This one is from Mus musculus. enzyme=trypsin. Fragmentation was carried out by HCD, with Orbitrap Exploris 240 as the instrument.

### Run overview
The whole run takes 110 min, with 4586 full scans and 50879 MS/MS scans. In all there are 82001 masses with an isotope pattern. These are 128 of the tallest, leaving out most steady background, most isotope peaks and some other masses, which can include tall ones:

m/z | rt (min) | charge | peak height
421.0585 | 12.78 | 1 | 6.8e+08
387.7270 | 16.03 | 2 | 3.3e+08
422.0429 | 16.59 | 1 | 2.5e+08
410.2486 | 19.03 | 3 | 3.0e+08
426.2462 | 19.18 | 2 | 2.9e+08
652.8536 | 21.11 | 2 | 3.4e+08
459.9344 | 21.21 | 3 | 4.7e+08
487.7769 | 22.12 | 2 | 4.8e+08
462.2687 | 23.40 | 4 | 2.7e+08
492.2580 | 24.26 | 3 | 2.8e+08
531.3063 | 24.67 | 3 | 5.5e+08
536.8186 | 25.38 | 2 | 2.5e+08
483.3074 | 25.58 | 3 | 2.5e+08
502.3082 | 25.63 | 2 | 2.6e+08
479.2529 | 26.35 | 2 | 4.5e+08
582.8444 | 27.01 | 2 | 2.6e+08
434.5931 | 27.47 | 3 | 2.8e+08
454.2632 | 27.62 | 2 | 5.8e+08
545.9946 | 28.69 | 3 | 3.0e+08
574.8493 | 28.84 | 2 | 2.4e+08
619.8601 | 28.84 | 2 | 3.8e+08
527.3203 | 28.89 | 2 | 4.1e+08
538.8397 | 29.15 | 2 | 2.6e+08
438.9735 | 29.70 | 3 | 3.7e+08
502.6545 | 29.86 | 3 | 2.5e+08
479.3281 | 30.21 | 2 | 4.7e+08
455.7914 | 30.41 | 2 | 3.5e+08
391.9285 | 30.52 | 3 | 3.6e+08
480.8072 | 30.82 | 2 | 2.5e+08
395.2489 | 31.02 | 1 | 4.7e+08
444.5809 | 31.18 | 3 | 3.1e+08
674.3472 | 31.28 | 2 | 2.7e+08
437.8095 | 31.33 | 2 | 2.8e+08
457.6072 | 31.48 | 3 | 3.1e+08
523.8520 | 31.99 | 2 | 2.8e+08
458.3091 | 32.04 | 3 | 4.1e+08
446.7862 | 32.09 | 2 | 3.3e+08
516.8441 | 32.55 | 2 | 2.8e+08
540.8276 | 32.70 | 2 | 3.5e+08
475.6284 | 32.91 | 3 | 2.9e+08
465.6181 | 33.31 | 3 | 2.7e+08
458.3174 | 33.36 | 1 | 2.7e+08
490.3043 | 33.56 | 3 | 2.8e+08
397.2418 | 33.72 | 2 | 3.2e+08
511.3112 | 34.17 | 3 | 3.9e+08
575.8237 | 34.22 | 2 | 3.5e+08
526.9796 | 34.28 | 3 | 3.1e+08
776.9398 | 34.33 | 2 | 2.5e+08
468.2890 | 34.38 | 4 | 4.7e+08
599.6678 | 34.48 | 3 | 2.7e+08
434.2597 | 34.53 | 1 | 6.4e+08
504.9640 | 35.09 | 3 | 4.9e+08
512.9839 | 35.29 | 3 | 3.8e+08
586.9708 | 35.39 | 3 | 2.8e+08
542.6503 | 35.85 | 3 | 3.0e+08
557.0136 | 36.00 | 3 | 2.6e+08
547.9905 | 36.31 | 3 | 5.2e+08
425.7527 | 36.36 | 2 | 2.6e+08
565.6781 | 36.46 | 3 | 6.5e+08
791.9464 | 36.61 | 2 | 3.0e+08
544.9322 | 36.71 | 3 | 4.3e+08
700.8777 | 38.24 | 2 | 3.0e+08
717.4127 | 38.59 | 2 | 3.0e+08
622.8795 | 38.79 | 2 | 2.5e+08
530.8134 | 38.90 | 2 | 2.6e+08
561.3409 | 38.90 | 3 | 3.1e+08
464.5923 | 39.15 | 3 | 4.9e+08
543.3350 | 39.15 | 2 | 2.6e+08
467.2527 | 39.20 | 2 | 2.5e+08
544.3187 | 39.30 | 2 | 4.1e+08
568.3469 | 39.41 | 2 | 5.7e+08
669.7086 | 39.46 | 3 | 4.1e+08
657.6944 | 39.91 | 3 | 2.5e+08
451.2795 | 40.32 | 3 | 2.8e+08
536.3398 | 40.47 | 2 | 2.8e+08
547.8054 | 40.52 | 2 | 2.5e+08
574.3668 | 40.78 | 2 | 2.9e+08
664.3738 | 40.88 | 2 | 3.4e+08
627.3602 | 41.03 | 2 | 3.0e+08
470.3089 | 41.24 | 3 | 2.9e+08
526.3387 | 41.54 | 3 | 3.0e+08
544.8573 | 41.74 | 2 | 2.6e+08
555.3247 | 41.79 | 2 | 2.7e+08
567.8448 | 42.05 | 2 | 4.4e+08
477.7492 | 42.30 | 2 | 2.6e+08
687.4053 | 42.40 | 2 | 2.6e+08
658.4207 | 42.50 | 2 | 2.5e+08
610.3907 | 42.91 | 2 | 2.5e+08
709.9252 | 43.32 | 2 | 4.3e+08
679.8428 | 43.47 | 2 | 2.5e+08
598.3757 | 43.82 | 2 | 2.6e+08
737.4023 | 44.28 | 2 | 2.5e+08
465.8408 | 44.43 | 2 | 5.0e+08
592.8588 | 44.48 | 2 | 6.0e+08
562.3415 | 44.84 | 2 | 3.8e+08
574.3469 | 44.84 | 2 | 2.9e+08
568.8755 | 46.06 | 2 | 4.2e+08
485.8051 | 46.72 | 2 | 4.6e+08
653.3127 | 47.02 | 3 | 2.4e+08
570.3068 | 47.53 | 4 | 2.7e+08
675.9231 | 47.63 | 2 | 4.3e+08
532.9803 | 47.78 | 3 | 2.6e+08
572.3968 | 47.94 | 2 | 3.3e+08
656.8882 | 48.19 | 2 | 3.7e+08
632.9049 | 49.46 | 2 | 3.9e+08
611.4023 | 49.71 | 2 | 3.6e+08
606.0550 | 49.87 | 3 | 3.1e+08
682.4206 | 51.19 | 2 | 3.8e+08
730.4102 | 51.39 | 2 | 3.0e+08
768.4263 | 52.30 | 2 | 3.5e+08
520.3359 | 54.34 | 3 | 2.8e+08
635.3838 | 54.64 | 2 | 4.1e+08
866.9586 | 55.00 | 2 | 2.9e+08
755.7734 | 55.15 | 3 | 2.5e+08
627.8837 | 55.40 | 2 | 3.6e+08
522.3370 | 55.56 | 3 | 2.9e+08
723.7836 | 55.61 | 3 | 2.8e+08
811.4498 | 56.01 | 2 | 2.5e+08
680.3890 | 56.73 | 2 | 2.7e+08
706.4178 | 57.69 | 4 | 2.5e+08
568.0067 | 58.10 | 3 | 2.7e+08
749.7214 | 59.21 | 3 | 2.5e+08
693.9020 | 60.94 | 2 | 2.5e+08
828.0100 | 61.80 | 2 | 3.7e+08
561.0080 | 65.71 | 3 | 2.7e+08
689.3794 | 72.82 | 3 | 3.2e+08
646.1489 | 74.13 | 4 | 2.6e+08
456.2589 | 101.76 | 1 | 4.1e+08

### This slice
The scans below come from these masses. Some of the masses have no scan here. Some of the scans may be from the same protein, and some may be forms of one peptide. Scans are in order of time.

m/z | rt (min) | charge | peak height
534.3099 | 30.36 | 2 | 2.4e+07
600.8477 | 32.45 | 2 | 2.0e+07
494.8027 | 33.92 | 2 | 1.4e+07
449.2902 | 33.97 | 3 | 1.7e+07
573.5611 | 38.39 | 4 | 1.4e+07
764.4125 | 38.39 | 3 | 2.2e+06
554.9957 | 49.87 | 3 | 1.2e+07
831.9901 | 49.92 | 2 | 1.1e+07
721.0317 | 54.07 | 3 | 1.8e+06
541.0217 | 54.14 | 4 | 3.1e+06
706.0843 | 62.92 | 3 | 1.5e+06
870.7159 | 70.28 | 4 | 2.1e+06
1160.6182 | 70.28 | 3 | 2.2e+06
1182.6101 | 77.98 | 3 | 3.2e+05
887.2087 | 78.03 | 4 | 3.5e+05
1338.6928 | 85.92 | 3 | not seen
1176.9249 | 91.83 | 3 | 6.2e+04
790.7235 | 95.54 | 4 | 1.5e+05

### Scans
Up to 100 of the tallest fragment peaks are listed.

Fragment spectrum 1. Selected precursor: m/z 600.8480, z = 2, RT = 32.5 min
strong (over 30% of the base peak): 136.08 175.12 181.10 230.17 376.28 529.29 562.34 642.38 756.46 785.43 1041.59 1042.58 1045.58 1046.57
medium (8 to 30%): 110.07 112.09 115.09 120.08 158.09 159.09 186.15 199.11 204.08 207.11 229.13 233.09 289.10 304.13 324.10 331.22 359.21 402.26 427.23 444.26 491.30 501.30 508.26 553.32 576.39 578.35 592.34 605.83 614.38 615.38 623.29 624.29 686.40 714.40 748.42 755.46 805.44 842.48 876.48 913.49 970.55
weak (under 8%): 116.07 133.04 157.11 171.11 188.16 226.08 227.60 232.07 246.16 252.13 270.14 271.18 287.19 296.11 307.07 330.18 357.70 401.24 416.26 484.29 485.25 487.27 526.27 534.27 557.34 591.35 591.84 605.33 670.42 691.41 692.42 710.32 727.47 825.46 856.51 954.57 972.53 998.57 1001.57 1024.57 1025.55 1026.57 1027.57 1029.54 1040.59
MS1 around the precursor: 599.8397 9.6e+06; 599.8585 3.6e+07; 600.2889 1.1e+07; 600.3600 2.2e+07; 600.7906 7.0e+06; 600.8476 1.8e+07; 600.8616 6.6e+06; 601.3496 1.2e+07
Putative IDs:
  [TMT6plex]-EQNLAQLR 0.95
From: Medium-chain acyl-CoA ligase ACSF2, mitochondrial (Acsf2, Q8VCW8)
Peak labels: 175.12 -> y1 +R | 416.26 -> y3 +QL | 842.48 -> y7 | 359.21 -> b1 +[TMT6plex]-E | 487.27 -> b2 +Q | 714.40 -> b4 +NL | 785.43 -> b5 +A | 913.49 -> b6 +Q | 1026.57 -> b7 +L | 157.11 -> y1-H2O | 158.09 -> y1-NH3 | 271.18 -> y2-NH3 | 825.46 -> y7-NH3 | 331.22 -> a1 | 686.40 -> a4 | 591.84 -> precursor-H2O^2 | 592.34 -> precursor-NH3^2 | 112.09 -> immonium R-NH3 | 230.17 -> tag ion | 1027.57 -> b7 isotope
Likely also present: [TMT6plex]-GGGQIIPTAR (2+, m/z 599.86): 246.16 -> y2 | 401.24 -> b3 | 444.26 -> y4 | 529.29 -> b4 | 557.34 -> y5 | 642.38 -> b5 | 670.42 -> y6 | 755.46 -> b6

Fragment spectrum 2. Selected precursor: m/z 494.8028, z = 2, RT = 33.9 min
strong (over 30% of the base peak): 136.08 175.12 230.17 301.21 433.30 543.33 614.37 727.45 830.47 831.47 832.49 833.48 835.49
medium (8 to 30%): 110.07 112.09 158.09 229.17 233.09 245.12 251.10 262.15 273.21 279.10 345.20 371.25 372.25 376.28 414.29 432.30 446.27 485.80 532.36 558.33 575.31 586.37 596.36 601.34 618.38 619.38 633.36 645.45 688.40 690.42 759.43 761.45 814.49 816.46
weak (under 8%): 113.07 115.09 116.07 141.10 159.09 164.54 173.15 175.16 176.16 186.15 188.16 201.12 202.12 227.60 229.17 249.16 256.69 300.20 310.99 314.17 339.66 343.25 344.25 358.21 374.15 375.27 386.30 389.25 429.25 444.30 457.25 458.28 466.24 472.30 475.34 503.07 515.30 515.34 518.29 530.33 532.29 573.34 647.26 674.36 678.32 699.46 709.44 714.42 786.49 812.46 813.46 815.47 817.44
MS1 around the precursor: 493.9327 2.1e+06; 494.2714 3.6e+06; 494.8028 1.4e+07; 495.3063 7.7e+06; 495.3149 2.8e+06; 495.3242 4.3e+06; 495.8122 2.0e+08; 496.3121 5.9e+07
Putative IDs:
  [TMT6plex]-ALEAISR 0.95
From: Medium-chain acyl-CoA ligase ACSF2, mitochondrial (Acsf2, Q8VCW8)
Peak labels: 175.12 -> y1 +R | 262.15 -> y2 +S | 446.27 -> y4 +AI | 575.31 -> y5 +E | 688.40 -> y6 +L | 301.21 -> b1 +[TMT6plex]-A | 414.29 -> b2 +L | 543.33 -> b3 +E | 614.37 -> b4 +A | 727.45 -> b5 +I | 158.09 -> y1-NH3 | 245.12 -> y2-NH3 | 358.21 -> y3-NH3 | 429.25 -> y4-NH3 | 596.36 -> b4-H2O | 709.44 -> b5-H2O | 273.21 -> a1 | 386.30 -> a2 | 515.34 -> a3 | 586.37 -> a4 | 699.46 -> a5 | 485.80 -> precursor-H2O^2 | 314.17 -> LEA internal | 112.09 -> immonium R-NH3 | 230.17 -> tag ion

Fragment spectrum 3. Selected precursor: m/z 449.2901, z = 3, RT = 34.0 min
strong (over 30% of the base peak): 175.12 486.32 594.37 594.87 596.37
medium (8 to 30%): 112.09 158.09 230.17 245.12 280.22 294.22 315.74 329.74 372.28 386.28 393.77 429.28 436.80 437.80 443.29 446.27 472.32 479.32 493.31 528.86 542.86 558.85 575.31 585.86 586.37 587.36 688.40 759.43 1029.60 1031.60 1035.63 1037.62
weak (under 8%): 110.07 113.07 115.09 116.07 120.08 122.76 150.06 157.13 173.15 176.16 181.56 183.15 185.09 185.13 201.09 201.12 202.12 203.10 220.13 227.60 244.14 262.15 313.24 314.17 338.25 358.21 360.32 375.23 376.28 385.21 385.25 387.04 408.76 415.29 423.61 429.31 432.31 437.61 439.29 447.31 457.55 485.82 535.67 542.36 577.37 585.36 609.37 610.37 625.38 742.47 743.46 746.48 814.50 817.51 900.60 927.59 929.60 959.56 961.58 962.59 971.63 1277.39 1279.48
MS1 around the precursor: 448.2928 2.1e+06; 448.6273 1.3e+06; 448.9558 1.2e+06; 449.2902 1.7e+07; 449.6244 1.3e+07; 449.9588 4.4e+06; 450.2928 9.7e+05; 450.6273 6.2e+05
Relative to scan 2, the neutral mass is about 357.26 Da heavier. Shared peaks include that scan's y1, y2, y4, y5 and y6. Shifted by that mass: that scan's b3 to 900.60 (b4 here), b4 to 971.63 (b5 here).
Putative IDs:
  [TMT6plex]-K[TMT6plex]ALEAISR 0.99
From: Medium-chain acyl-CoA ligase ACSF2, mitochondrial (Acsf2, Q8VCW8)
Peak labels: 175.12 -> y1 +R | 262.15 -> y2 +S | 375.23 -> y3 +I | 446.27 -> y4 +A | 575.31 -> y5 +E | 688.40 -> y6 +L | 759.43 -> y7 +A | 294.22 -> b1^2 +[TMT6plex]-K[TMT6plex] | 329.74 -> b2^2 +A | 386.28 -> b3^2 +L | 900.60 -> b4 +E | 971.63 -> b5 +A | 486.32 -> b5^2 | 542.86 -> b6^2 +I | 586.37 -> b7^2 +S | 158.09 -> y1-NH3 | 244.14 -> y2-H2O | 245.12 -> y2-NH3 | 358.21 -> y3-NH3 | 577.37 -> b7-H2O^2 | 443.29 -> precursor-H2O^3 | 314.17 -> ALE internal | 385.21 -> ALEA internal | 112.09 -> immonium R-NH3 | 230.17 -> tag ion

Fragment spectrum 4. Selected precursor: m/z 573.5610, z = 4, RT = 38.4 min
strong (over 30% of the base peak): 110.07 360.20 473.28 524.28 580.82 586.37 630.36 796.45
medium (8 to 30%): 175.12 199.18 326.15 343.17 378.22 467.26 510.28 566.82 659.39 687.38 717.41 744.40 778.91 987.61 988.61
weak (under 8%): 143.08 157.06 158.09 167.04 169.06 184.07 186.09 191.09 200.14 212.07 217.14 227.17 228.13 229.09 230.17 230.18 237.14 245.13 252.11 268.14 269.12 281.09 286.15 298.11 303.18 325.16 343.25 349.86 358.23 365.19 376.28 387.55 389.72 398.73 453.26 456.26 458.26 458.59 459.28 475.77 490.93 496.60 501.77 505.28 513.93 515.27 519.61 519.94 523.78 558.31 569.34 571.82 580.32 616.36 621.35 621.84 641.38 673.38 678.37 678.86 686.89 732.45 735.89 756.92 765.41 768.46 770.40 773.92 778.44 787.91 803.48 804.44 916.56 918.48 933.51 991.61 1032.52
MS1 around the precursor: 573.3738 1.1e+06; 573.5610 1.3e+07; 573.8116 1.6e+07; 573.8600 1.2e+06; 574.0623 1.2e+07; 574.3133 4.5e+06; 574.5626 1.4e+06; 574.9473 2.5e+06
Putative IDs:
  [TMT6plex]-GATLSHHNIVNNSMLIGQR 0.99
From: Medium-chain acyl-CoA ligase ACSF2, mitochondrial (Acsf2, Q8VCW8)
Peak labels: 175.12 -> y1 +R | 303.18 -> y2 +Q | 360.20 -> y3 +G | 473.28 -> y4 +I | 237.14 -> y4^2 | 586.37 -> y5 +L | 717.41 -> y6 +M | 804.44 -> y7 +S | 918.48 -> y8 +N | 1032.52 -> y9 +N | 358.23 -> b2 +[TMT6plex]-GA | 459.28 -> b3 +T | 659.39 -> b5 +LS | 796.45 -> b6 +H | 398.73 -> b6^2 | 933.51 -> b7 +H | 467.26 -> b7^2 | 524.28 -> b8^2 +N | 349.86 -> b8^3 | 580.82 -> b9^2 +I | 387.55 -> b9^3 | 630.36 -> b10^2 +V | 687.38 -> b11^2 +N | 458.59 -> b11^3 | 744.40 -> b12^2 +N | 496.60 -> b12^3 | 787.91 -> b13^2 +S | 158.09 -> y1-NH3 | 286.15 -> y2-NH3 | 343.17 -> y3-NH3 | 456.26 -> y4-NH3 | 569.34 -> y5-NH3 | 641.38 -> b5-H2O | 778.44 -> b6-H2O | 389.72 -> b6-H2O^2 | 458.26 -> b7-H2O^2 | 515.27 -> b8-H2O^2 | 571.82 -> b9-H2O^2 | 621.35 -> b10-H2O^2 | 621.84 -> b10-NH3^2 | 678.37 -> b11-H2O^2 | 678.86 -> b11-NH3^2 | 735.89 -> b12-NH3^2 | 778.91 -> b13-H2O^2 | 768.46 -> a6 | 186.09 -> GQ internal | 199.18 -> LI-CO internal | 200.14 -> NI-CO internal | 217.14 -> ML-CO internal | 227.17 -> LI internal | 228.13 -> NI internal | 229.09 -> NN internal | 245.13 -> ML internal | 252.11 -> HN internal | 365.19 -> HNI internal | 110.07 -> immonium H | 230.17 -> tag ion

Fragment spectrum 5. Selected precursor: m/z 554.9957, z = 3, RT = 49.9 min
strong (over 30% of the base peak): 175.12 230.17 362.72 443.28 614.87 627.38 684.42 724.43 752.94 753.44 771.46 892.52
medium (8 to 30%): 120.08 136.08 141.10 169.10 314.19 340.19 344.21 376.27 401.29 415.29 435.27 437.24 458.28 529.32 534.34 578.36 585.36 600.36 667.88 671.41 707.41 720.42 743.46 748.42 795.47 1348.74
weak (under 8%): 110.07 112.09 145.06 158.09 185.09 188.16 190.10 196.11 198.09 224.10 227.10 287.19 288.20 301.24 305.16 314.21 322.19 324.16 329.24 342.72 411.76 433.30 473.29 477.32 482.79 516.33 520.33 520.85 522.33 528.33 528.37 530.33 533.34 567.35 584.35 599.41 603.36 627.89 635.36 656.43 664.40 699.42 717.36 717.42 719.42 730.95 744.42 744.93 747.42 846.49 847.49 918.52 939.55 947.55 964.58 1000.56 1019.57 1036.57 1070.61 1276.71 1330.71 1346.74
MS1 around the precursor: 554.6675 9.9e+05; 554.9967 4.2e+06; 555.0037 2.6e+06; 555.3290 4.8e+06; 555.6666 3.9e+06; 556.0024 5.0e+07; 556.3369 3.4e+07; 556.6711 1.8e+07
Putative IDs:
  [TMT6plex]-GGVIAGSPAPPELIR 0.99
From: Medium-chain acyl-CoA ligase ACSF2, mitochondrial (Acsf2, Q8VCW8)
Peak labels: 175.12 -> y1 +R | 288.20 -> y2 +I | 401.29 -> y3 +L | 530.33 -> y4 +E | 627.38 -> y5 +P | 314.19 -> y5^2 | 724.43 -> y6 +P | 362.72 -> y6^2 | 795.47 -> y7 +A | 892.52 -> y8 +P | 1036.57 -> y10 +GS | 287.19 -> b1 +[TMT6plex]-G | 344.21 -> b2 +G | 443.28 -> b3 +V | 684.42 -> b6 +IAG | 771.46 -> b7 +S | 939.55 -> b9 +PA | 158.09 -> y1-NH3 | 707.41 -> y6-NH3 | 753.44 -> b7-H2O | 415.29 -> a3 | 656.43 -> a6 | 743.46 -> a7 | 141.10 -> PA-CO internal | 145.06 -> GS internal | 169.10 -> PA internal | 185.09 -> SP internal | 227.10 -> PE internal | 324.16 -> PPE internal | 340.19 -> PEL internal | 437.24 -> PPEL internal | 112.09 -> immonium R-NH3 | 230.17 -> tag ion

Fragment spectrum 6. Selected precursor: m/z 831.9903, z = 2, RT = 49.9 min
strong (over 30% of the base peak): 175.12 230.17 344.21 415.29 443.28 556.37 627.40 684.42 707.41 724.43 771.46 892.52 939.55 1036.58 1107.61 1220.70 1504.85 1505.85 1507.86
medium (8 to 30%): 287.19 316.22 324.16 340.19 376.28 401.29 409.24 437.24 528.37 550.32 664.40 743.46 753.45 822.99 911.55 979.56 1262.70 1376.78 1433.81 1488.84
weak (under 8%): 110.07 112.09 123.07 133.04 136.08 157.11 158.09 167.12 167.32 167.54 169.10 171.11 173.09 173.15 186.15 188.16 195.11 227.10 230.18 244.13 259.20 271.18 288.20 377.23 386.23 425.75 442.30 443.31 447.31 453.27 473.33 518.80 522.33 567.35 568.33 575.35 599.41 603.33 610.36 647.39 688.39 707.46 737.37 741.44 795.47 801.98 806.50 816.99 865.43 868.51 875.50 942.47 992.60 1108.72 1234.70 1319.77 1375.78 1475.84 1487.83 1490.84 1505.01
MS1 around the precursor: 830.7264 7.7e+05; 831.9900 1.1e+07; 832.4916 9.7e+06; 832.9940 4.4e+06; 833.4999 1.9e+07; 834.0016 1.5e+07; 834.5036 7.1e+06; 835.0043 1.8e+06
The same neutral mass as scan 5, in a different charge state and at about the same time. The peaks in common include that scan's b9, y1, y2, y3, y6, y7, y8 and y10.
Putative IDs:
  [TMT6plex]-GGVIAGSPAPPELIR 0.99
From: Medium-chain acyl-CoA ligase ACSF2, mitochondrial (Acsf2, Q8VCW8)
Peak labels: 175.12 -> y1 +R | 288.20 -> y2 +I | 401.29 -> y3 +L | 724.43 -> y6 +PPE | 795.47 -> y7 +A | 892.52 -> y8 +P | 979.56 -> y9 +S | 1036.58 -> y10 +G | 1107.61 -> y11 +A | 1220.70 -> y12 +I | 1319.77 -> y13 +V | 1376.78 -> y14 +G | 287.19 -> b1 +[TMT6plex]-G | 344.21 -> b2 +G | 443.28 -> b3 +V | 556.37 -> b4 +I | 627.40 -> b5 +A | 684.42 -> b6 +G | 771.46 -> b7 +S | 868.51 -> b8 +P | 939.55 -> b9 +A | 1262.70 -> b12 +PPE | 1375.78 -> b13 +L | 157.11 -> y1-H2O | 158.09 -> y1-NH3 | 271.18 -> y2-NH3 | 610.36 -> y5-NH3 | 707.41 -> y6-NH3 | 875.50 -> y8-NH3 | 753.45 -> b7-H2O | 259.20 -> a1 | 316.22 -> a2 | 415.29 -> a3 | 528.37 -> a4 | 599.41 -> a5 | 743.46 -> a7 | 911.55 -> a9 | 1234.70 -> a12 | 822.99 -> precursor-H2O^2 | 167.12 -> PP-CO internal | 169.10 -> PA internal | 195.11 -> PP internal | 227.10 -> PE internal | 324.16 -> PPE internal | 340.19 -> PEL internal | 437.24 -> PPEL internal | 453.27 -> PELI internal | 550.32 -> PPELI internal | 112.09 -> immonium R-NH3 | 230.17 -> tag ion

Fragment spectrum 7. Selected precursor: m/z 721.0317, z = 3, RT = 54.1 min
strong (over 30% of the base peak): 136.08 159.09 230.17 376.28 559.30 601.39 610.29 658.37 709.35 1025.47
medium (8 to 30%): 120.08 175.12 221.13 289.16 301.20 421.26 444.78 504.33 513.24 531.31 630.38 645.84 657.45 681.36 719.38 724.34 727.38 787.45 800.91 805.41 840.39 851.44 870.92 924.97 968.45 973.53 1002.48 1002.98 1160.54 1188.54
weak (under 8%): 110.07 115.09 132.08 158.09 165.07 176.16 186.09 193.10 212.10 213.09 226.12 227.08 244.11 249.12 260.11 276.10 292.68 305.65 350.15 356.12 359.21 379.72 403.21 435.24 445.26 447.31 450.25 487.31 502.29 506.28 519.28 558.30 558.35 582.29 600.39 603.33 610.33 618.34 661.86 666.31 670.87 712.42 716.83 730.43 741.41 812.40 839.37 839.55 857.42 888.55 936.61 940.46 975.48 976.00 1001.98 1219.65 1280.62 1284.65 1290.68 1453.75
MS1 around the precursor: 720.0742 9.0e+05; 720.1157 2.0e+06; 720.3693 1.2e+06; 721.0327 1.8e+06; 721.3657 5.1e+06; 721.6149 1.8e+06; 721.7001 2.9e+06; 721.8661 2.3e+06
Putative IDs:
  [TMT6plex]-GYC[Carbamidomethyl]VMQGYWGEPQK[TMT6plex] 0.90
From: Medium-chain acyl-CoA ligase ACSF2, mitochondrial (Acsf2, Q8VCW8)
Peak labels: 376.28 -> y1 +K[TMT6plex] | 504.33 -> y2 +Q | 601.39 -> y3 +P | 301.20 -> y3^2 | 730.43 -> y4 +E | 787.45 -> y5 +G | 973.53 -> y6 +W | 450.25 -> b2 +[TMT6plex]-GY | 610.29 -> b3 +C[Carbamidomethyl] | 709.35 -> b4 +V | 840.39 -> b5 +M | 968.45 -> b6 +Q | 1025.47 -> b7 +G | 1188.54 -> b8 +Y | 487.31 -> y2-NH3 | 292.68 -> y3-NH3^2 | 712.42 -> y4-H2O | 582.29 -> a3 | 681.36 -> a4 | 812.40 -> a5 | 940.46 -> a6 | 1160.54 -> a8 | 158.09 -> QG-CO internal | 186.09 -> QG internal | 226.12 -> PQ internal | 244.11 -> WG internal | 260.11 -> C[Carbamidomethyl]V internal | 350.15 -> YW internal | 136.08 -> immonium Y | 159.09 -> immonium W | 230.17 -> tag ion

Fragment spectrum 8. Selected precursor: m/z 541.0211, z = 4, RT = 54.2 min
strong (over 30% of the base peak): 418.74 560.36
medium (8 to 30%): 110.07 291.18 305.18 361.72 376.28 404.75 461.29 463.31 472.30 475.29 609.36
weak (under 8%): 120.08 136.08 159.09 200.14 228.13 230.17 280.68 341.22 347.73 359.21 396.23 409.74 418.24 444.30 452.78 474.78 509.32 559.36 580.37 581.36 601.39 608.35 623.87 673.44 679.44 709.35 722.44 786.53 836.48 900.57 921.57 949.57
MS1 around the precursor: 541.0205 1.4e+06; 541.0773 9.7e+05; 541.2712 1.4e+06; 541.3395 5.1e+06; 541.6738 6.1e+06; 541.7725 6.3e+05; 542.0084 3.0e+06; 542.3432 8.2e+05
The same neutral mass as scan 7, in a different charge state and at about the same time. Recurring here: that scan's b4, y1 and y3.
Putative IDs:
  [TMT6plex]-GYC[Carbamidomethyl]VMQGYWGEPQK[TMT6plex] 0.60
From: Medium-chain acyl-CoA ligase ACSF2, mitochondrial (Acsf2, Q8VCW8), if the peptide is right
Peak labels: 376.28 -> y1 +K[TMT6plex] | 601.39 -> y3 +PQ | 709.35 -> b4 | 136.08 -> immonium Y | 159.09 -> immonium W | 230.17 -> tag ion
Likely also present: [TMT6plex]-ELHINLIPSK[TMT6plex] (3+, m/z 541.34): 463.31 -> y2 | 472.30 -> b2 | 560.36 -> y3 | 609.36 -> b3 | 673.44 -> y4 | 722.44 -> b4 | 786.53 -> y5 | 836.48 -> b5 | 900.57 -> y6 | 949.57 -> b6

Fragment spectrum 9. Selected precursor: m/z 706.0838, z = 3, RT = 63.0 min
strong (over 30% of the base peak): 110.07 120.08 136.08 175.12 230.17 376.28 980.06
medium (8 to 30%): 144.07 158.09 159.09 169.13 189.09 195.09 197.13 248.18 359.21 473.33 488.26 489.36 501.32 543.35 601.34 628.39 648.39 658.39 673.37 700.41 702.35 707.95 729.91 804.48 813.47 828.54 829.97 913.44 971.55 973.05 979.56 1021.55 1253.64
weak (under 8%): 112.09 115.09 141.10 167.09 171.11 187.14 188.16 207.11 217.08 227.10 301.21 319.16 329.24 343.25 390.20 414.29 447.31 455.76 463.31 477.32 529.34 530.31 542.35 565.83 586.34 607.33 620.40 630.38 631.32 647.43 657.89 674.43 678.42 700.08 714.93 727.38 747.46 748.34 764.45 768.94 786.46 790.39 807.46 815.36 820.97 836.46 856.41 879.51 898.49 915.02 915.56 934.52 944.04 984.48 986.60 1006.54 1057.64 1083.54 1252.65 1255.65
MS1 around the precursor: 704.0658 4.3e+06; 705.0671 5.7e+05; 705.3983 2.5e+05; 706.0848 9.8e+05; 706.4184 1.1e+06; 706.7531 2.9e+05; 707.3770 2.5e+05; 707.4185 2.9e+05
Putative IDs:
  [TMT6plex]-EEVDK[TMT6plex]AASGLLSIGLR 0.99
From: Medium-chain acyl-CoA ligase ACSF2, mitochondrial (Acsf2, Q8VCW8)
Peak labels: 175.12 -> y1 +R | 828.54 -> y8 | 915.56 -> y9 +S | 986.60 -> y10 +A | 1057.64 -> y11 +A | 707.95 -> y12^2 +K[TMT6plex] | 359.21 -> b1 +[TMT6plex]-E | 488.26 -> b2 +E | 702.35 -> b4 +VD | 530.31 -> b5^2 +K[TMT6plex] | 565.83 -> b6^2 +A | 601.34 -> b7^2 +A | 673.37 -> b9^2 +SG | 729.91 -> b10^2 +L | 786.46 -> b11^2 +L | 829.97 -> b12^2 +S | 915.02 -> b14^2 +IG | 158.09 -> y1-NH3 | 820.97 -> b12-H2O^2 | 700.08 -> precursor-H2O^3 | 700.41 -> precursor-NH3^3 | 112.09 -> immonium R-NH3 | 230.17 -> tag ion

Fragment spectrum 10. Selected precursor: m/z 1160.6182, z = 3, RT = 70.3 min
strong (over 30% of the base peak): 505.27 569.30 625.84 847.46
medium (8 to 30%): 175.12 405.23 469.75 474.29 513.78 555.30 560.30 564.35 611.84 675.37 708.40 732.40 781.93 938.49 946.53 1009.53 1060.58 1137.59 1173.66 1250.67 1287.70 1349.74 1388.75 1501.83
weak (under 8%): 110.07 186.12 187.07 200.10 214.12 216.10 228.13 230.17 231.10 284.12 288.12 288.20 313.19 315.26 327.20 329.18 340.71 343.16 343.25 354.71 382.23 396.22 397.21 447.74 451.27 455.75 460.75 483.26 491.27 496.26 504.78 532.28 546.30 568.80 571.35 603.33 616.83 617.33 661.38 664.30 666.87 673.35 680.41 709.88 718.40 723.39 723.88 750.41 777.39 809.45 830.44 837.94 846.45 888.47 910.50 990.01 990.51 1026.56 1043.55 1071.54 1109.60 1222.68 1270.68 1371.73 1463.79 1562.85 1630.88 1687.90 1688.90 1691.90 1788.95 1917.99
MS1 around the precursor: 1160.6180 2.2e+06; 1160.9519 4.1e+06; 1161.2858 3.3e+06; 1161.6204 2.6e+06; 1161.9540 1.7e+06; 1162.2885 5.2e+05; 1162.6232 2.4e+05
Putative IDs:
  [TMT6plex]-IMPHTEAQIVNVETGELTNLNVPGELYIR 0.99
From: Medium-chain acyl-CoA ligase ACSF2, mitochondrial (Acsf2, Q8VCW8)
Peak labels: 175.12 -> y1 +R | 288.20 -> y2 +I | 451.27 -> y3 +Y | 564.35 -> y4 +L | 750.41 -> y6 +GE | 847.46 -> y7 +P | 946.53 -> y8 +V | 1060.58 -> y9 +N | 1173.66 -> y10 +L | 1287.70 -> y11 +N | 1388.75 -> y12 +T | 1501.83 -> y13 +L | 1630.88 -> y14 +E | 1687.90 -> y15 +G | 1788.95 -> y16 +T | 1917.99 -> y17 +E | 343.25 -> b1 +[TMT6plex]-I | 474.29 -> b2 +M | 571.35 -> b3 +P | 708.40 -> b4 +H | 354.71 -> b4^2 | 809.45 -> b5 +T | 405.23 -> b5^2 | 938.49 -> b6 +E | 469.75 -> b6^2 | 1009.53 -> b7 +A | 505.27 -> b7^2 | 1137.59 -> b8 +Q | 569.30 -> b8^2 | 1250.67 -> b9 +I | 625.84 -> b9^2 | 1349.74 -> b10 +V | 675.37 -> b10^2 | 1463.79 -> b11 +N | 732.40 -> b11^2 | 1562.85 -> b12 +V | 781.93 -> b12^2 | 1691.90 -> b13 +E | 846.45 -> b13^2 | 990.01 -> b16^2 +TGE | 830.44 -> y7-NH3 | 1043.55 -> y9-NH3 | 1270.68 -> y11-NH3 | 1371.73 -> y12-NH3 | 396.22 -> b5-H2O^2 | 460.75 -> b6-H2O^2 | 496.26 -> b7-H2O^2 | 560.30 -> b8-H2O^2 | 616.83 -> b9-H2O^2 | 617.33 -> b9-NH3^2 | 666.87 -> b10-NH3^2 | 723.39 -> b11-H2O^2 | 723.88 -> b11-NH3^2 | 837.94 -> b13-NH3^2 | 888.47 -> b14-NH3^2 | 315.26 -> a1 | 680.41 -> a4 | 910.50 -> a6 | 1109.60 -> a8 | 1222.68 -> a9 | 186.12 -> VN-CO internal | 187.07 -> GE internal | 200.10 -> AQ internal | 214.12 -> VN internal | 216.10 -> TN internal | 228.13 -> NL internal | 231.10 -> TE internal | 284.12 -> PGE internal | 288.12 -> ETG internal | 313.19 -> AQI internal | 327.20 -> IVN internal | 329.18 -> LTN internal | 343.16 -> NVE internal | 397.21 -> PGEL internal | 664.30 -> PHTEAQ internal | 673.35 -> PGELYI internal | 110.07 -> immonium H | 230.17 -> tag ion | 990.51 -> b16^2 isotope | 1688.90 -> y15 isotope

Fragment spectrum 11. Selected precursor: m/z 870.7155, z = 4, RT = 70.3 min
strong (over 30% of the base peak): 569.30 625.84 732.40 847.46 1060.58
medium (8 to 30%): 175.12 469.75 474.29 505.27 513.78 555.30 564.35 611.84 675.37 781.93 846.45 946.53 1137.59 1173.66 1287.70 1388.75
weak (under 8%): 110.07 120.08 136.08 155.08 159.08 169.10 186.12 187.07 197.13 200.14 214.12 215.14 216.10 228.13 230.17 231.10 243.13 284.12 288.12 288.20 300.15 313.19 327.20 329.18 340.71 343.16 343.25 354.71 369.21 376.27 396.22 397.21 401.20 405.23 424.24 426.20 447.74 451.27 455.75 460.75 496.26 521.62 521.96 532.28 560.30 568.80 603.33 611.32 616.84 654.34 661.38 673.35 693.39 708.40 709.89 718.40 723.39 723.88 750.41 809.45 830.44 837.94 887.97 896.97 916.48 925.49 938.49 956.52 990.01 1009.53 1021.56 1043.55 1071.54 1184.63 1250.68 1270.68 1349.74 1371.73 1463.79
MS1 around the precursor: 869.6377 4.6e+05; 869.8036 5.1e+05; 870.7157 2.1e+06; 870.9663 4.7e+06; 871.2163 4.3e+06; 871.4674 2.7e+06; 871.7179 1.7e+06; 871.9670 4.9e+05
The same neutral mass as scan 10, in a different charge state and at about the same time. Recurring here: that scan's y4, y6, y7, y8, y9, y10, y11 and y12.
Putative IDs:
  [TMT6plex]-IMPHTEAQIVNVETGELTNLNVPGELYIR 0.99
From: Medium-chain acyl-CoA ligase ACSF2, mitochondrial (Acsf2, Q8VCW8)
Peak labels: 175.12 -> y1 +R | 288.20 -> y2 +I | 451.27 -> y3 +Y | 564.35 -> y4 +L | 693.39 -> y5 +E | 750.41 -> y6 +G | 847.46 -> y7 +P | 424.24 -> y7^2 | 946.53 -> y8 +V | 1060.58 -> y9 +N | 1173.66 -> y10 +L | 1287.70 -> y11 +N | 1388.75 -> y12 +T | 343.25 -> b1 +[TMT6plex]-I | 474.29 -> b2 +M | 708.40 -> b4 +PH | 354.71 -> b4^2 | 809.45 -> b5 +T | 405.23 -> b5^2 | 938.49 -> b6 +E | 469.75 -> b6^2 | 1009.53 -> b7 +A | 505.27 -> b7^2 | 1137.59 -> b8 +Q | 569.30 -> b8^2 | 1250.68 -> b9 +I | 625.84 -> b9^2 | 1349.74 -> b10 +V | 675.37 -> b10^2 | 1463.79 -> b11 +N | 732.40 -> b11^2 | 781.93 -> b12^2 +V | 846.45 -> b13^2 +E | 896.97 -> b14^2 +T | 925.49 -> b15^2 +G | 990.01 -> b16^2 +E | 830.44 -> y7-NH3 | 1043.55 -> y9-NH3 | 1270.68 -> y11-NH3 | 1371.73 -> y12-NH3 | 396.22 -> b5-H2O^2 | 460.75 -> b6-H2O^2 | 496.26 -> b7-H2O^2 | 560.30 -> b8-H2O^2 | 616.84 -> b9-H2O^2 | 723.39 -> b11-H2O^2 | 723.88 -> b11-NH3^2 | 837.94 -> b13-NH3^2 | 887.97 -> b14-H2O^2 | 916.48 -> b15-H2O^2 | 155.08 -> PG internal | 159.08 -> TG internal | 186.12 -> VN-CO internal | 187.07 -> GE internal | 197.13 -> VP internal | 200.14 -> NL-CO internal | 214.12 -> VN internal | 215.14 -> LT internal | 216.10 -> TN internal | 228.13 -> NL internal | 231.10 -> TE internal | 243.13 -> EL internal | 284.12 -> PGE internal | 288.12 -> ETG internal | 300.15 -> GEL internal | 313.19 -> AQI internal | 327.20 -> IVN internal | 329.18 -> LTN internal | 343.16 -> NVE internal | 397.21 -> PGEL internal | 401.20 -> TGEL internal | 673.35 -> PGELYI internal | 110.07 -> immonium H | 136.08 -> immonium Y | 230.17 -> tag ion

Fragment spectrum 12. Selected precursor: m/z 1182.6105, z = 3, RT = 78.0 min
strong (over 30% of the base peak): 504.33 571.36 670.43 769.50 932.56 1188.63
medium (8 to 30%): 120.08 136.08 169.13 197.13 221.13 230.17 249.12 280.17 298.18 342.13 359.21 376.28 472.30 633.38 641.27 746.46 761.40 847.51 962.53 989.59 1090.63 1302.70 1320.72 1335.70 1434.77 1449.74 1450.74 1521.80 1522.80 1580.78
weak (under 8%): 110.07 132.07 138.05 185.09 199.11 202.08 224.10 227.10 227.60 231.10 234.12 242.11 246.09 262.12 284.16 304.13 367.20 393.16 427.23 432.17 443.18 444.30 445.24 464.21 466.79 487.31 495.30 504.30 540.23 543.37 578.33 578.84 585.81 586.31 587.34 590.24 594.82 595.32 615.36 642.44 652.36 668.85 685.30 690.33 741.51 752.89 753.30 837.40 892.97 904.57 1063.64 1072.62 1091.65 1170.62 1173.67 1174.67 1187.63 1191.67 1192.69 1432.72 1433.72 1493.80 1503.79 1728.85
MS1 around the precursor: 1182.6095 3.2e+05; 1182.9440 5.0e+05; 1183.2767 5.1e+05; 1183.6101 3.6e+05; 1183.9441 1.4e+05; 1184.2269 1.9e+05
Putative IDs:
  [TMT6plex]-ELVVVYGTTENSPVTFMNFPEDTLEQK[TMT6plex] 0.99
From: Medium-chain acyl-CoA ligase ACSF2, mitochondrial (Acsf2, Q8VCW8)
Peak labels: 376.28 -> y1 +K[TMT6plex] | 504.33 -> y2 +Q | 633.38 -> y3 +E | 746.46 -> y4 +L | 847.51 -> y5 +T | 962.53 -> y6 +D | 1188.63 -> y8 +PE | 594.82 -> y8^2 | 1335.70 -> y9 +F | 1449.74 -> y10 +N | 1580.78 -> y11 +M | 359.21 -> b1 +[TMT6plex]-E | 472.30 -> b2 +L | 571.36 -> b3 +V | 670.43 -> b4 +V | 769.50 -> b5 +V | 932.56 -> b6 +Y | 989.59 -> b7 +G | 1090.63 -> b8 +T | 1320.72 -> b10 +TE | 1434.77 -> b11 +N | 1521.80 -> b12 +S | 487.31 -> y2-NH3 | 615.36 -> y3-H2O | 1170.62 -> y8-H2O | 585.81 -> y8-H2O^2 | 1432.72 -> y10-NH3 | 1072.62 -> b8-H2O | 1173.67 -> b9-H2O | 1302.70 -> b10-H2O | 1503.79 -> b12-H2O | 444.30 -> a2 | 543.37 -> a3 | 642.44 -> a4 | 741.51 -> a5 | 904.57 -> a6 | 1493.80 -> a12 | 169.13 -> PV-CO internal | 185.09 -> SP internal | 197.13 -> PV internal | 199.11 -> PE-CO internal | 202.08 -> NS internal | 221.13 -> TF-CO internal | 227.10 -> PE internal | 231.10 -> TE internal | 234.12 -> NF-CO internal | 246.09 -> MN internal | 249.12 -> TF internal | 262.12 -> NF internal | 280.17 -> PVT-H2O internal | 284.16 -> SPV internal | 298.18 -> PVT internal | 342.13 -> PED internal | 393.16 -> FMN internal | 432.17 -> TENS internal | 443.18 -> PEDT internal | 445.24 -> PVTF internal | 540.23 -> FMNF internal | 685.30 -> PEDTLE internal | 690.33 -> PVTFMN internal | 120.08 -> immonium F | 136.08 -> immonium Y | 230.17 -> tag ion | 586.31 -> y8-H2O^2 isotope | 595.32 -> y8^2 isotope | 1433.72 -> y10-NH3 isotope | 1450.74 -> y10 isotope | 1522.80 -> b12 isotope

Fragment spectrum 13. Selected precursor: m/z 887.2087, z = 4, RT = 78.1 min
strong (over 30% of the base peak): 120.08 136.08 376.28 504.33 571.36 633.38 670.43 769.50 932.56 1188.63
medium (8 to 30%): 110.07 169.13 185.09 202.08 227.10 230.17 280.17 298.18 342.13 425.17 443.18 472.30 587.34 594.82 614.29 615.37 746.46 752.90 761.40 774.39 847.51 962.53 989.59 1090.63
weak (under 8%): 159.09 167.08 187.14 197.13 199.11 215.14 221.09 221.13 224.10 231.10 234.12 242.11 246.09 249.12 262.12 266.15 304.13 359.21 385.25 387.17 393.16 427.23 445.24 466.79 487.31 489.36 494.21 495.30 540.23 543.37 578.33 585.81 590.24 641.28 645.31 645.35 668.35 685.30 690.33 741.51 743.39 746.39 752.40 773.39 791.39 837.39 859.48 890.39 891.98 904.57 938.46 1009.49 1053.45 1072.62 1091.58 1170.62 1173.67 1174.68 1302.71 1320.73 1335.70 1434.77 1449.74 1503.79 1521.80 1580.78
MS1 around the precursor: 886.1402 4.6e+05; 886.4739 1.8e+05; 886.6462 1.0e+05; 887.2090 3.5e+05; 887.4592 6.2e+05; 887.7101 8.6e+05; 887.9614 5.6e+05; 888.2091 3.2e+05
Same neutral mass as scan 12, at another charge and at about the same time. The peaks in common include that scan's y4, y5, y6, y8, y8^2, y9, y10 and y11.
Putative IDs:
  [TMT6plex]-ELVVVYGTTENSPVTFMNFPEDTLEQK[TMT6plex] 0.99
From: Medium-chain acyl-CoA ligase ACSF2, mitochondrial (Acsf2, Q8VCW8)
Peak labels: 376.28 -> y1 +K[TMT6plex] | 504.33 -> y2 +Q | 633.38 -> y3 +E | 746.46 -> y4 +L | 847.51 -> y5 +T | 962.53 -> y6 +D | 1091.58 -> y7 +E | 1188.63 -> y8 +P | 594.82 -> y8^2 | 1335.70 -> y9 +F | 668.35 -> y9^2 | 1449.74 -> y10 +N | 1580.78 -> y11 +M | 359.21 -> b1 +[TMT6plex]-E | 472.30 -> b2 +L | 571.36 -> b3 +V | 670.43 -> b4 +V | 769.50 -> b5 +V | 932.56 -> b6 +Y | 989.59 -> b7 +G | 1090.63 -> b8 +T | 1320.73 -> b10 +TE | 1434.77 -> b11 +N | 1521.80 -> b12 +S | 487.31 -> y2-NH3 | 615.37 -> y3-H2O | 1170.62 -> y8-H2O | 585.81 -> y8-H2O^2 | 1072.62 -> b8-H2O | 1173.67 -> b9-H2O | 1302.71 -> b10-H2O | 1503.79 -> b12-H2O | 543.37 -> a3 | 741.51 -> a5 | 904.57 -> a6 | 167.08 -> SP-H2O internal | 169.13 -> PV-CO internal | 185.09 -> SP internal | 187.14 -> TL-CO internal | 197.13 -> PV internal | 199.11 -> PE-CO internal | 202.08 -> NS internal | 215.14 -> TL internal | 221.09 -> YG internal | 221.13 -> TF-CO internal | 227.10 -> PE internal | 231.10 -> TE internal | 234.12 -> NF-CO internal | 246.09 -> MN internal | 249.12 -> TF internal | 262.12 -> NF internal | 280.17 -> PVT-H2O internal | 298.18 -> PVT internal | 342.13 -> PED internal | 393.16 -> FMN internal | 443.18 -> PEDT internal | 445.24 -> PVTF internal | 494.21 -> TFMN internal | 540.23 -> FMNF internal | 685.30 -> PEDTLE internal | 690.33 -> PVTFMN internal | 120.08 -> immonium F | 136.08 -> immonium Y | 230.17 -> tag ion | 1174.68 -> b9-H2O isotope

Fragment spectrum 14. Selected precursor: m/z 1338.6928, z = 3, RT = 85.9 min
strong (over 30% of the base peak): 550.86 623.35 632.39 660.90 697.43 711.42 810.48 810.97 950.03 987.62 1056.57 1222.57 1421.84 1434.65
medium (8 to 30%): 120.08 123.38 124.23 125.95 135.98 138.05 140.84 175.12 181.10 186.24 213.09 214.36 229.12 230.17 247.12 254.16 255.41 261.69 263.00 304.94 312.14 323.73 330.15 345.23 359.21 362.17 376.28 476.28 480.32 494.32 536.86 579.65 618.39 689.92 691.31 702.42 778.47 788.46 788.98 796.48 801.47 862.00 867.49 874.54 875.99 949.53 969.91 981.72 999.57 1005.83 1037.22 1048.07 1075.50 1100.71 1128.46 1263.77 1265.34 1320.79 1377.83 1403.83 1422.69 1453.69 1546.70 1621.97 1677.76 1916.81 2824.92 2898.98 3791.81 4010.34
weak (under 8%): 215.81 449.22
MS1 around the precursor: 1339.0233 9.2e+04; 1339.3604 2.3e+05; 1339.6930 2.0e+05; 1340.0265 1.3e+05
Putative IDs:
  [TMT6plex]-EK[TMT6plex]GTLLYGTPTMFVDILNQPDFSSYDFTSIR 0.99
From: Medium-chain acyl-CoA ligase ACSF2, mitochondrial (Acsf2, Q8VCW8)
Peak labels: 175.12 -> y1 +R | 476.28 -> y4 +TSI | 623.35 -> y5 +F | 1075.50 -> y9 | 1222.57 -> y10 +F | 1434.65 -> y12 +PD | 359.21 -> b1 +[TMT6plex]-E | 874.54 -> b4 +K[TMT6plex]GT | 987.62 -> b5 +L | 494.32 -> b5^2 | 1100.71 -> b6 +L | 550.86 -> b6^2 | 1263.77 -> b7 +Y | 632.39 -> b7^2 | 1320.79 -> b8 +G | 660.90 -> b8^2 | 1421.84 -> b9 +T | 711.42 -> b9^2 | 810.48 -> b11^2 +PT | 875.99 -> b12^2 +M | 949.53 -> b13^2 +F | 1056.57 -> b15^2 +VD | 1403.83 -> b9-H2O | 702.42 -> b9-H2O^2 | 801.47 -> b11-H2O^2 | 213.09 -> PD internal | 229.12 -> DI internal | 312.14 -> PTM-H2O internal | 330.15 -> PTM internal | 362.17 -> FVD internal | 691.31 -> PTMFVD internal | 120.08 -> immonium F | 230.17 -> tag ion | 810.97 -> b11^2 isotope | 950.03 -> b13^2 isotope

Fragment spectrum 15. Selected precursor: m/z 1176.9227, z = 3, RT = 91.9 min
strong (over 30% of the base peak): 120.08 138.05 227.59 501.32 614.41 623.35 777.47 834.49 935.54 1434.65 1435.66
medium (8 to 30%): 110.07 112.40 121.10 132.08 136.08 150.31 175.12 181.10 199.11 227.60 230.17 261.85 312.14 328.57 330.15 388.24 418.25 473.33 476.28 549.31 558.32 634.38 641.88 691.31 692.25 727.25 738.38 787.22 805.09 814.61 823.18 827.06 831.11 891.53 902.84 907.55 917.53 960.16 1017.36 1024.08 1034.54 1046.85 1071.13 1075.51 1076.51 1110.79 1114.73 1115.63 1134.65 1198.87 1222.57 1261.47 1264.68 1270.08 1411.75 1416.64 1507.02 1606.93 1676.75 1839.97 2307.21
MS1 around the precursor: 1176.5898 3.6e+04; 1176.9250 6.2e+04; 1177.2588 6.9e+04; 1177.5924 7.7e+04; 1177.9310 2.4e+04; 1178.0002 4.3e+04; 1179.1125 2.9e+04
Putative IDs:
  [TMT6plex]-GTLLYGTPTMFVDILNQPDFSSYDFTSIR via the M+1 peak 0.95
From: Medium-chain acyl-CoA ligase ACSF2, mitochondrial (Acsf2, Q8VCW8)
Peak labels: 175.12 -> y1 +R | 476.28 -> y4 +TSI | 623.35 -> y5 +F | 738.38 -> y6 +D | 1075.51 -> y9 +SSY | 1222.57 -> y10 +F | 1434.65 -> y12 +PD | 1676.75 -> y14 +NQ | 388.24 -> b2 +[TMT6plex]-GT | 501.32 -> b3 +L | 614.41 -> b4 +L | 777.47 -> b5 +Y | 834.49 -> b6 +G | 935.54 -> b7 +T | 1264.68 -> b10 +PTM | 1411.75 -> b11 +F | 1416.64 -> y12-H2O | 917.53 -> b7-H2O | 1115.63 -> b9-H2O | 473.33 -> a3 | 907.55 -> a7 | 181.10 -> TP-H2O internal | 199.11 -> TP internal | 312.14 -> PTM-H2O internal | 330.15 -> PTM internal | 691.31 -> PTMFVD internal | 120.08 -> immonium F | 136.08 -> immonium Y | 230.17 -> tag ion | 1076.51 -> y9 isotope | 1435.66 -> y12 isotope

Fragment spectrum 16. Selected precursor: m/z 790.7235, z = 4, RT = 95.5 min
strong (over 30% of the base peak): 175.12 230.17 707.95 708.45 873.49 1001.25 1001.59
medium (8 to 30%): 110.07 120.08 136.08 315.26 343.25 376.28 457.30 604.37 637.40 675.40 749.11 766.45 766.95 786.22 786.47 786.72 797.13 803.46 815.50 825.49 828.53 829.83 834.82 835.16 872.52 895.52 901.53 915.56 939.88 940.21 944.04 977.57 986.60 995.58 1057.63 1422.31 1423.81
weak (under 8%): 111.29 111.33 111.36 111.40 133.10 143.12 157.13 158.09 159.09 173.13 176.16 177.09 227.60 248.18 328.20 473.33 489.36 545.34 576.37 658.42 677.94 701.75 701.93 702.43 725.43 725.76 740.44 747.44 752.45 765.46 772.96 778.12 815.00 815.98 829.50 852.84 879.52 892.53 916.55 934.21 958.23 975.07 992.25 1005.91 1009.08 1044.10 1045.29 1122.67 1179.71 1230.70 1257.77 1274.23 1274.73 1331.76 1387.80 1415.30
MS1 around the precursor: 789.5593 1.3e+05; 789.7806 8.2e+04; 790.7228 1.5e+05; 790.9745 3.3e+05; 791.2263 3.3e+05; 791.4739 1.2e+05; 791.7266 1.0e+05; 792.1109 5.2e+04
Against scan 9, this peptide measures about 1043.64 Da heavier. The peaks in common include that scan's y1, y8, y9, y10, y11 and y12^2.
Putative IDs:
  [TMT6plex]-LNFAQLK[TMT6plex]EEVDK[TMT6plex]AASGLLSIGLR 0.99
From: Medium-chain acyl-CoA ligase ACSF2, mitochondrial (Acsf2, Q8VCW8)
Peak labels: 175.12 -> y1 +R | 545.34 -> y5 | 658.42 -> y6 +L | 828.53 -> y8 +GL | 915.56 -> y9 +S | 986.60 -> y10 +A | 1057.63 -> y11 +A | 707.95 -> y12^2 +K[TMT6plex] | 765.46 -> y13^2 +D | 815.00 -> y14^2 +V | 879.52 -> y15^2 +E | 944.04 -> y16^2 +E | 1122.67 -> y17^2 +K[TMT6plex] | 786.47 -> y18^3 +L | 852.84 -> y20^3 +AQ | 939.88 -> y22^3 +NF | 343.25 -> b1 +[TMT6plex]-L | 457.30 -> b2 +N | 604.37 -> b3 +F | 675.40 -> b4 +A | 803.46 -> b5 +Q | 916.55 -> b6 +L | 637.40 -> b7^2 +K[TMT6plex] | 701.93 -> b8^2 +E | 766.45 -> b9^2 +E | 815.98 -> b10^2 +V | 873.49 -> b11^2 +D | 701.75 -> b12^3 +K[TMT6plex] | 725.43 -> b13^3 +A | 749.11 -> b14^3 +A | 778.12 -> b15^3 +S | 797.13 -> b16^3 +G | 834.82 -> b17^3 +L | 872.52 -> b18^3 +L | 901.53 -> b19^3 +S | 958.23 -> b21^3 +IG | 158.09 -> y1-NH3 | 328.20 -> y3-NH3 | 315.26 -> a1 | 576.37 -> a3 | 786.22 -> precursor-H2O^4 | 120.08 -> immonium F | 230.17 -> tag ion | 702.43 -> b8^2 isotope | 708.45 -> y12^2 isotope | 725.76 -> b13^3 isotope | 766.95 -> b9^2 isotope | 815.50 -> y14^2 isotope | 835.16 -> b17^3 isotope | 940.21 -> y22^3 isotope

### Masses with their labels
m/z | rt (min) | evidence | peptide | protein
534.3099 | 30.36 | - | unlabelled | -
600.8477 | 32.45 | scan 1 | [TMT6plex]-EQNLAQLR | Acsf2
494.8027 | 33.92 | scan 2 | [TMT6plex]-ALEAISR | Acsf2
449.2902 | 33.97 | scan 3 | [TMT6plex]-K[TMT6plex]ALEAISR | Acsf2
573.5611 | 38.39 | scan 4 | [TMT6plex]-GATLSHHNIVNNSMLIGQR | Acsf2
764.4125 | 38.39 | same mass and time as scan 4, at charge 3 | [TMT6plex]-GATLSHHNIVNNSMLIGQR | Acsf2
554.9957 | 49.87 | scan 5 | [TMT6plex]-GGVIAGSPAPPELIR | Acsf2
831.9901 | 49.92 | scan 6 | [TMT6plex]-GGVIAGSPAPPELIR | Acsf2
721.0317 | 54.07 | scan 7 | [TMT6plex]-GYC[Carbamidomethyl]VMQGYWGEPQK[TMT6plex] | Acsf2
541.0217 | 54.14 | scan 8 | [TMT6plex]-GYC[Carbamidomethyl]VMQGYWGEPQK[TMT6plex] (uncertain) | Acsf2, if the peptide is right
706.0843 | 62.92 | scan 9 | [TMT6plex]-EEVDK[TMT6plex]AASGLLSIGLR | Acsf2
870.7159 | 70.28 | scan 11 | [TMT6plex]-IMPHTEAQIVNVETGELTNLNVPGELYIR | Acsf2
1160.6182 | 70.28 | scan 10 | [TMT6plex]-IMPHTEAQIVNVETGELTNLNVPGELYIR | Acsf2
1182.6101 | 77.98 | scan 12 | [TMT6plex]-ELVVVYGTTENSPVTFMNFPEDTLEQK[TMT6plex] | Acsf2
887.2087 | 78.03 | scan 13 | [TMT6plex]-ELVVVYGTTENSPVTFMNFPEDTLEQK[TMT6plex] | Acsf2
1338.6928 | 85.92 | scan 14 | [TMT6plex]-EK[TMT6plex]GTLLYGTPTMFVDILNQPDFSSYDFTSIR | Acsf2
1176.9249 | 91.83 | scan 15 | [TMT6plex]-GTLLYGTPTMFVDILNQPDFSSYDFTSIR via the M+1 peak | Acsf2
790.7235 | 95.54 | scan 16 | [TMT6plex]-LNFAQLK[TMT6plex]EEVDK[TMT6plex]AASGLLSIGLR | Acsf2

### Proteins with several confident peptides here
- Scans 1, 2, 3, 4, 5, 6, 7, 9, 10, 11, 12, 13, 14, 15 and 16: 12 peptides of Medium-chain acyl-CoA ligase ACSF2, mitochondrial (Acsf2, Q8VCW8). These scans cover residues 100-122, 239-246, 272-290, 340-393, 403-429 and 436-478 of its 615 residues. Scan 8 may belong here too.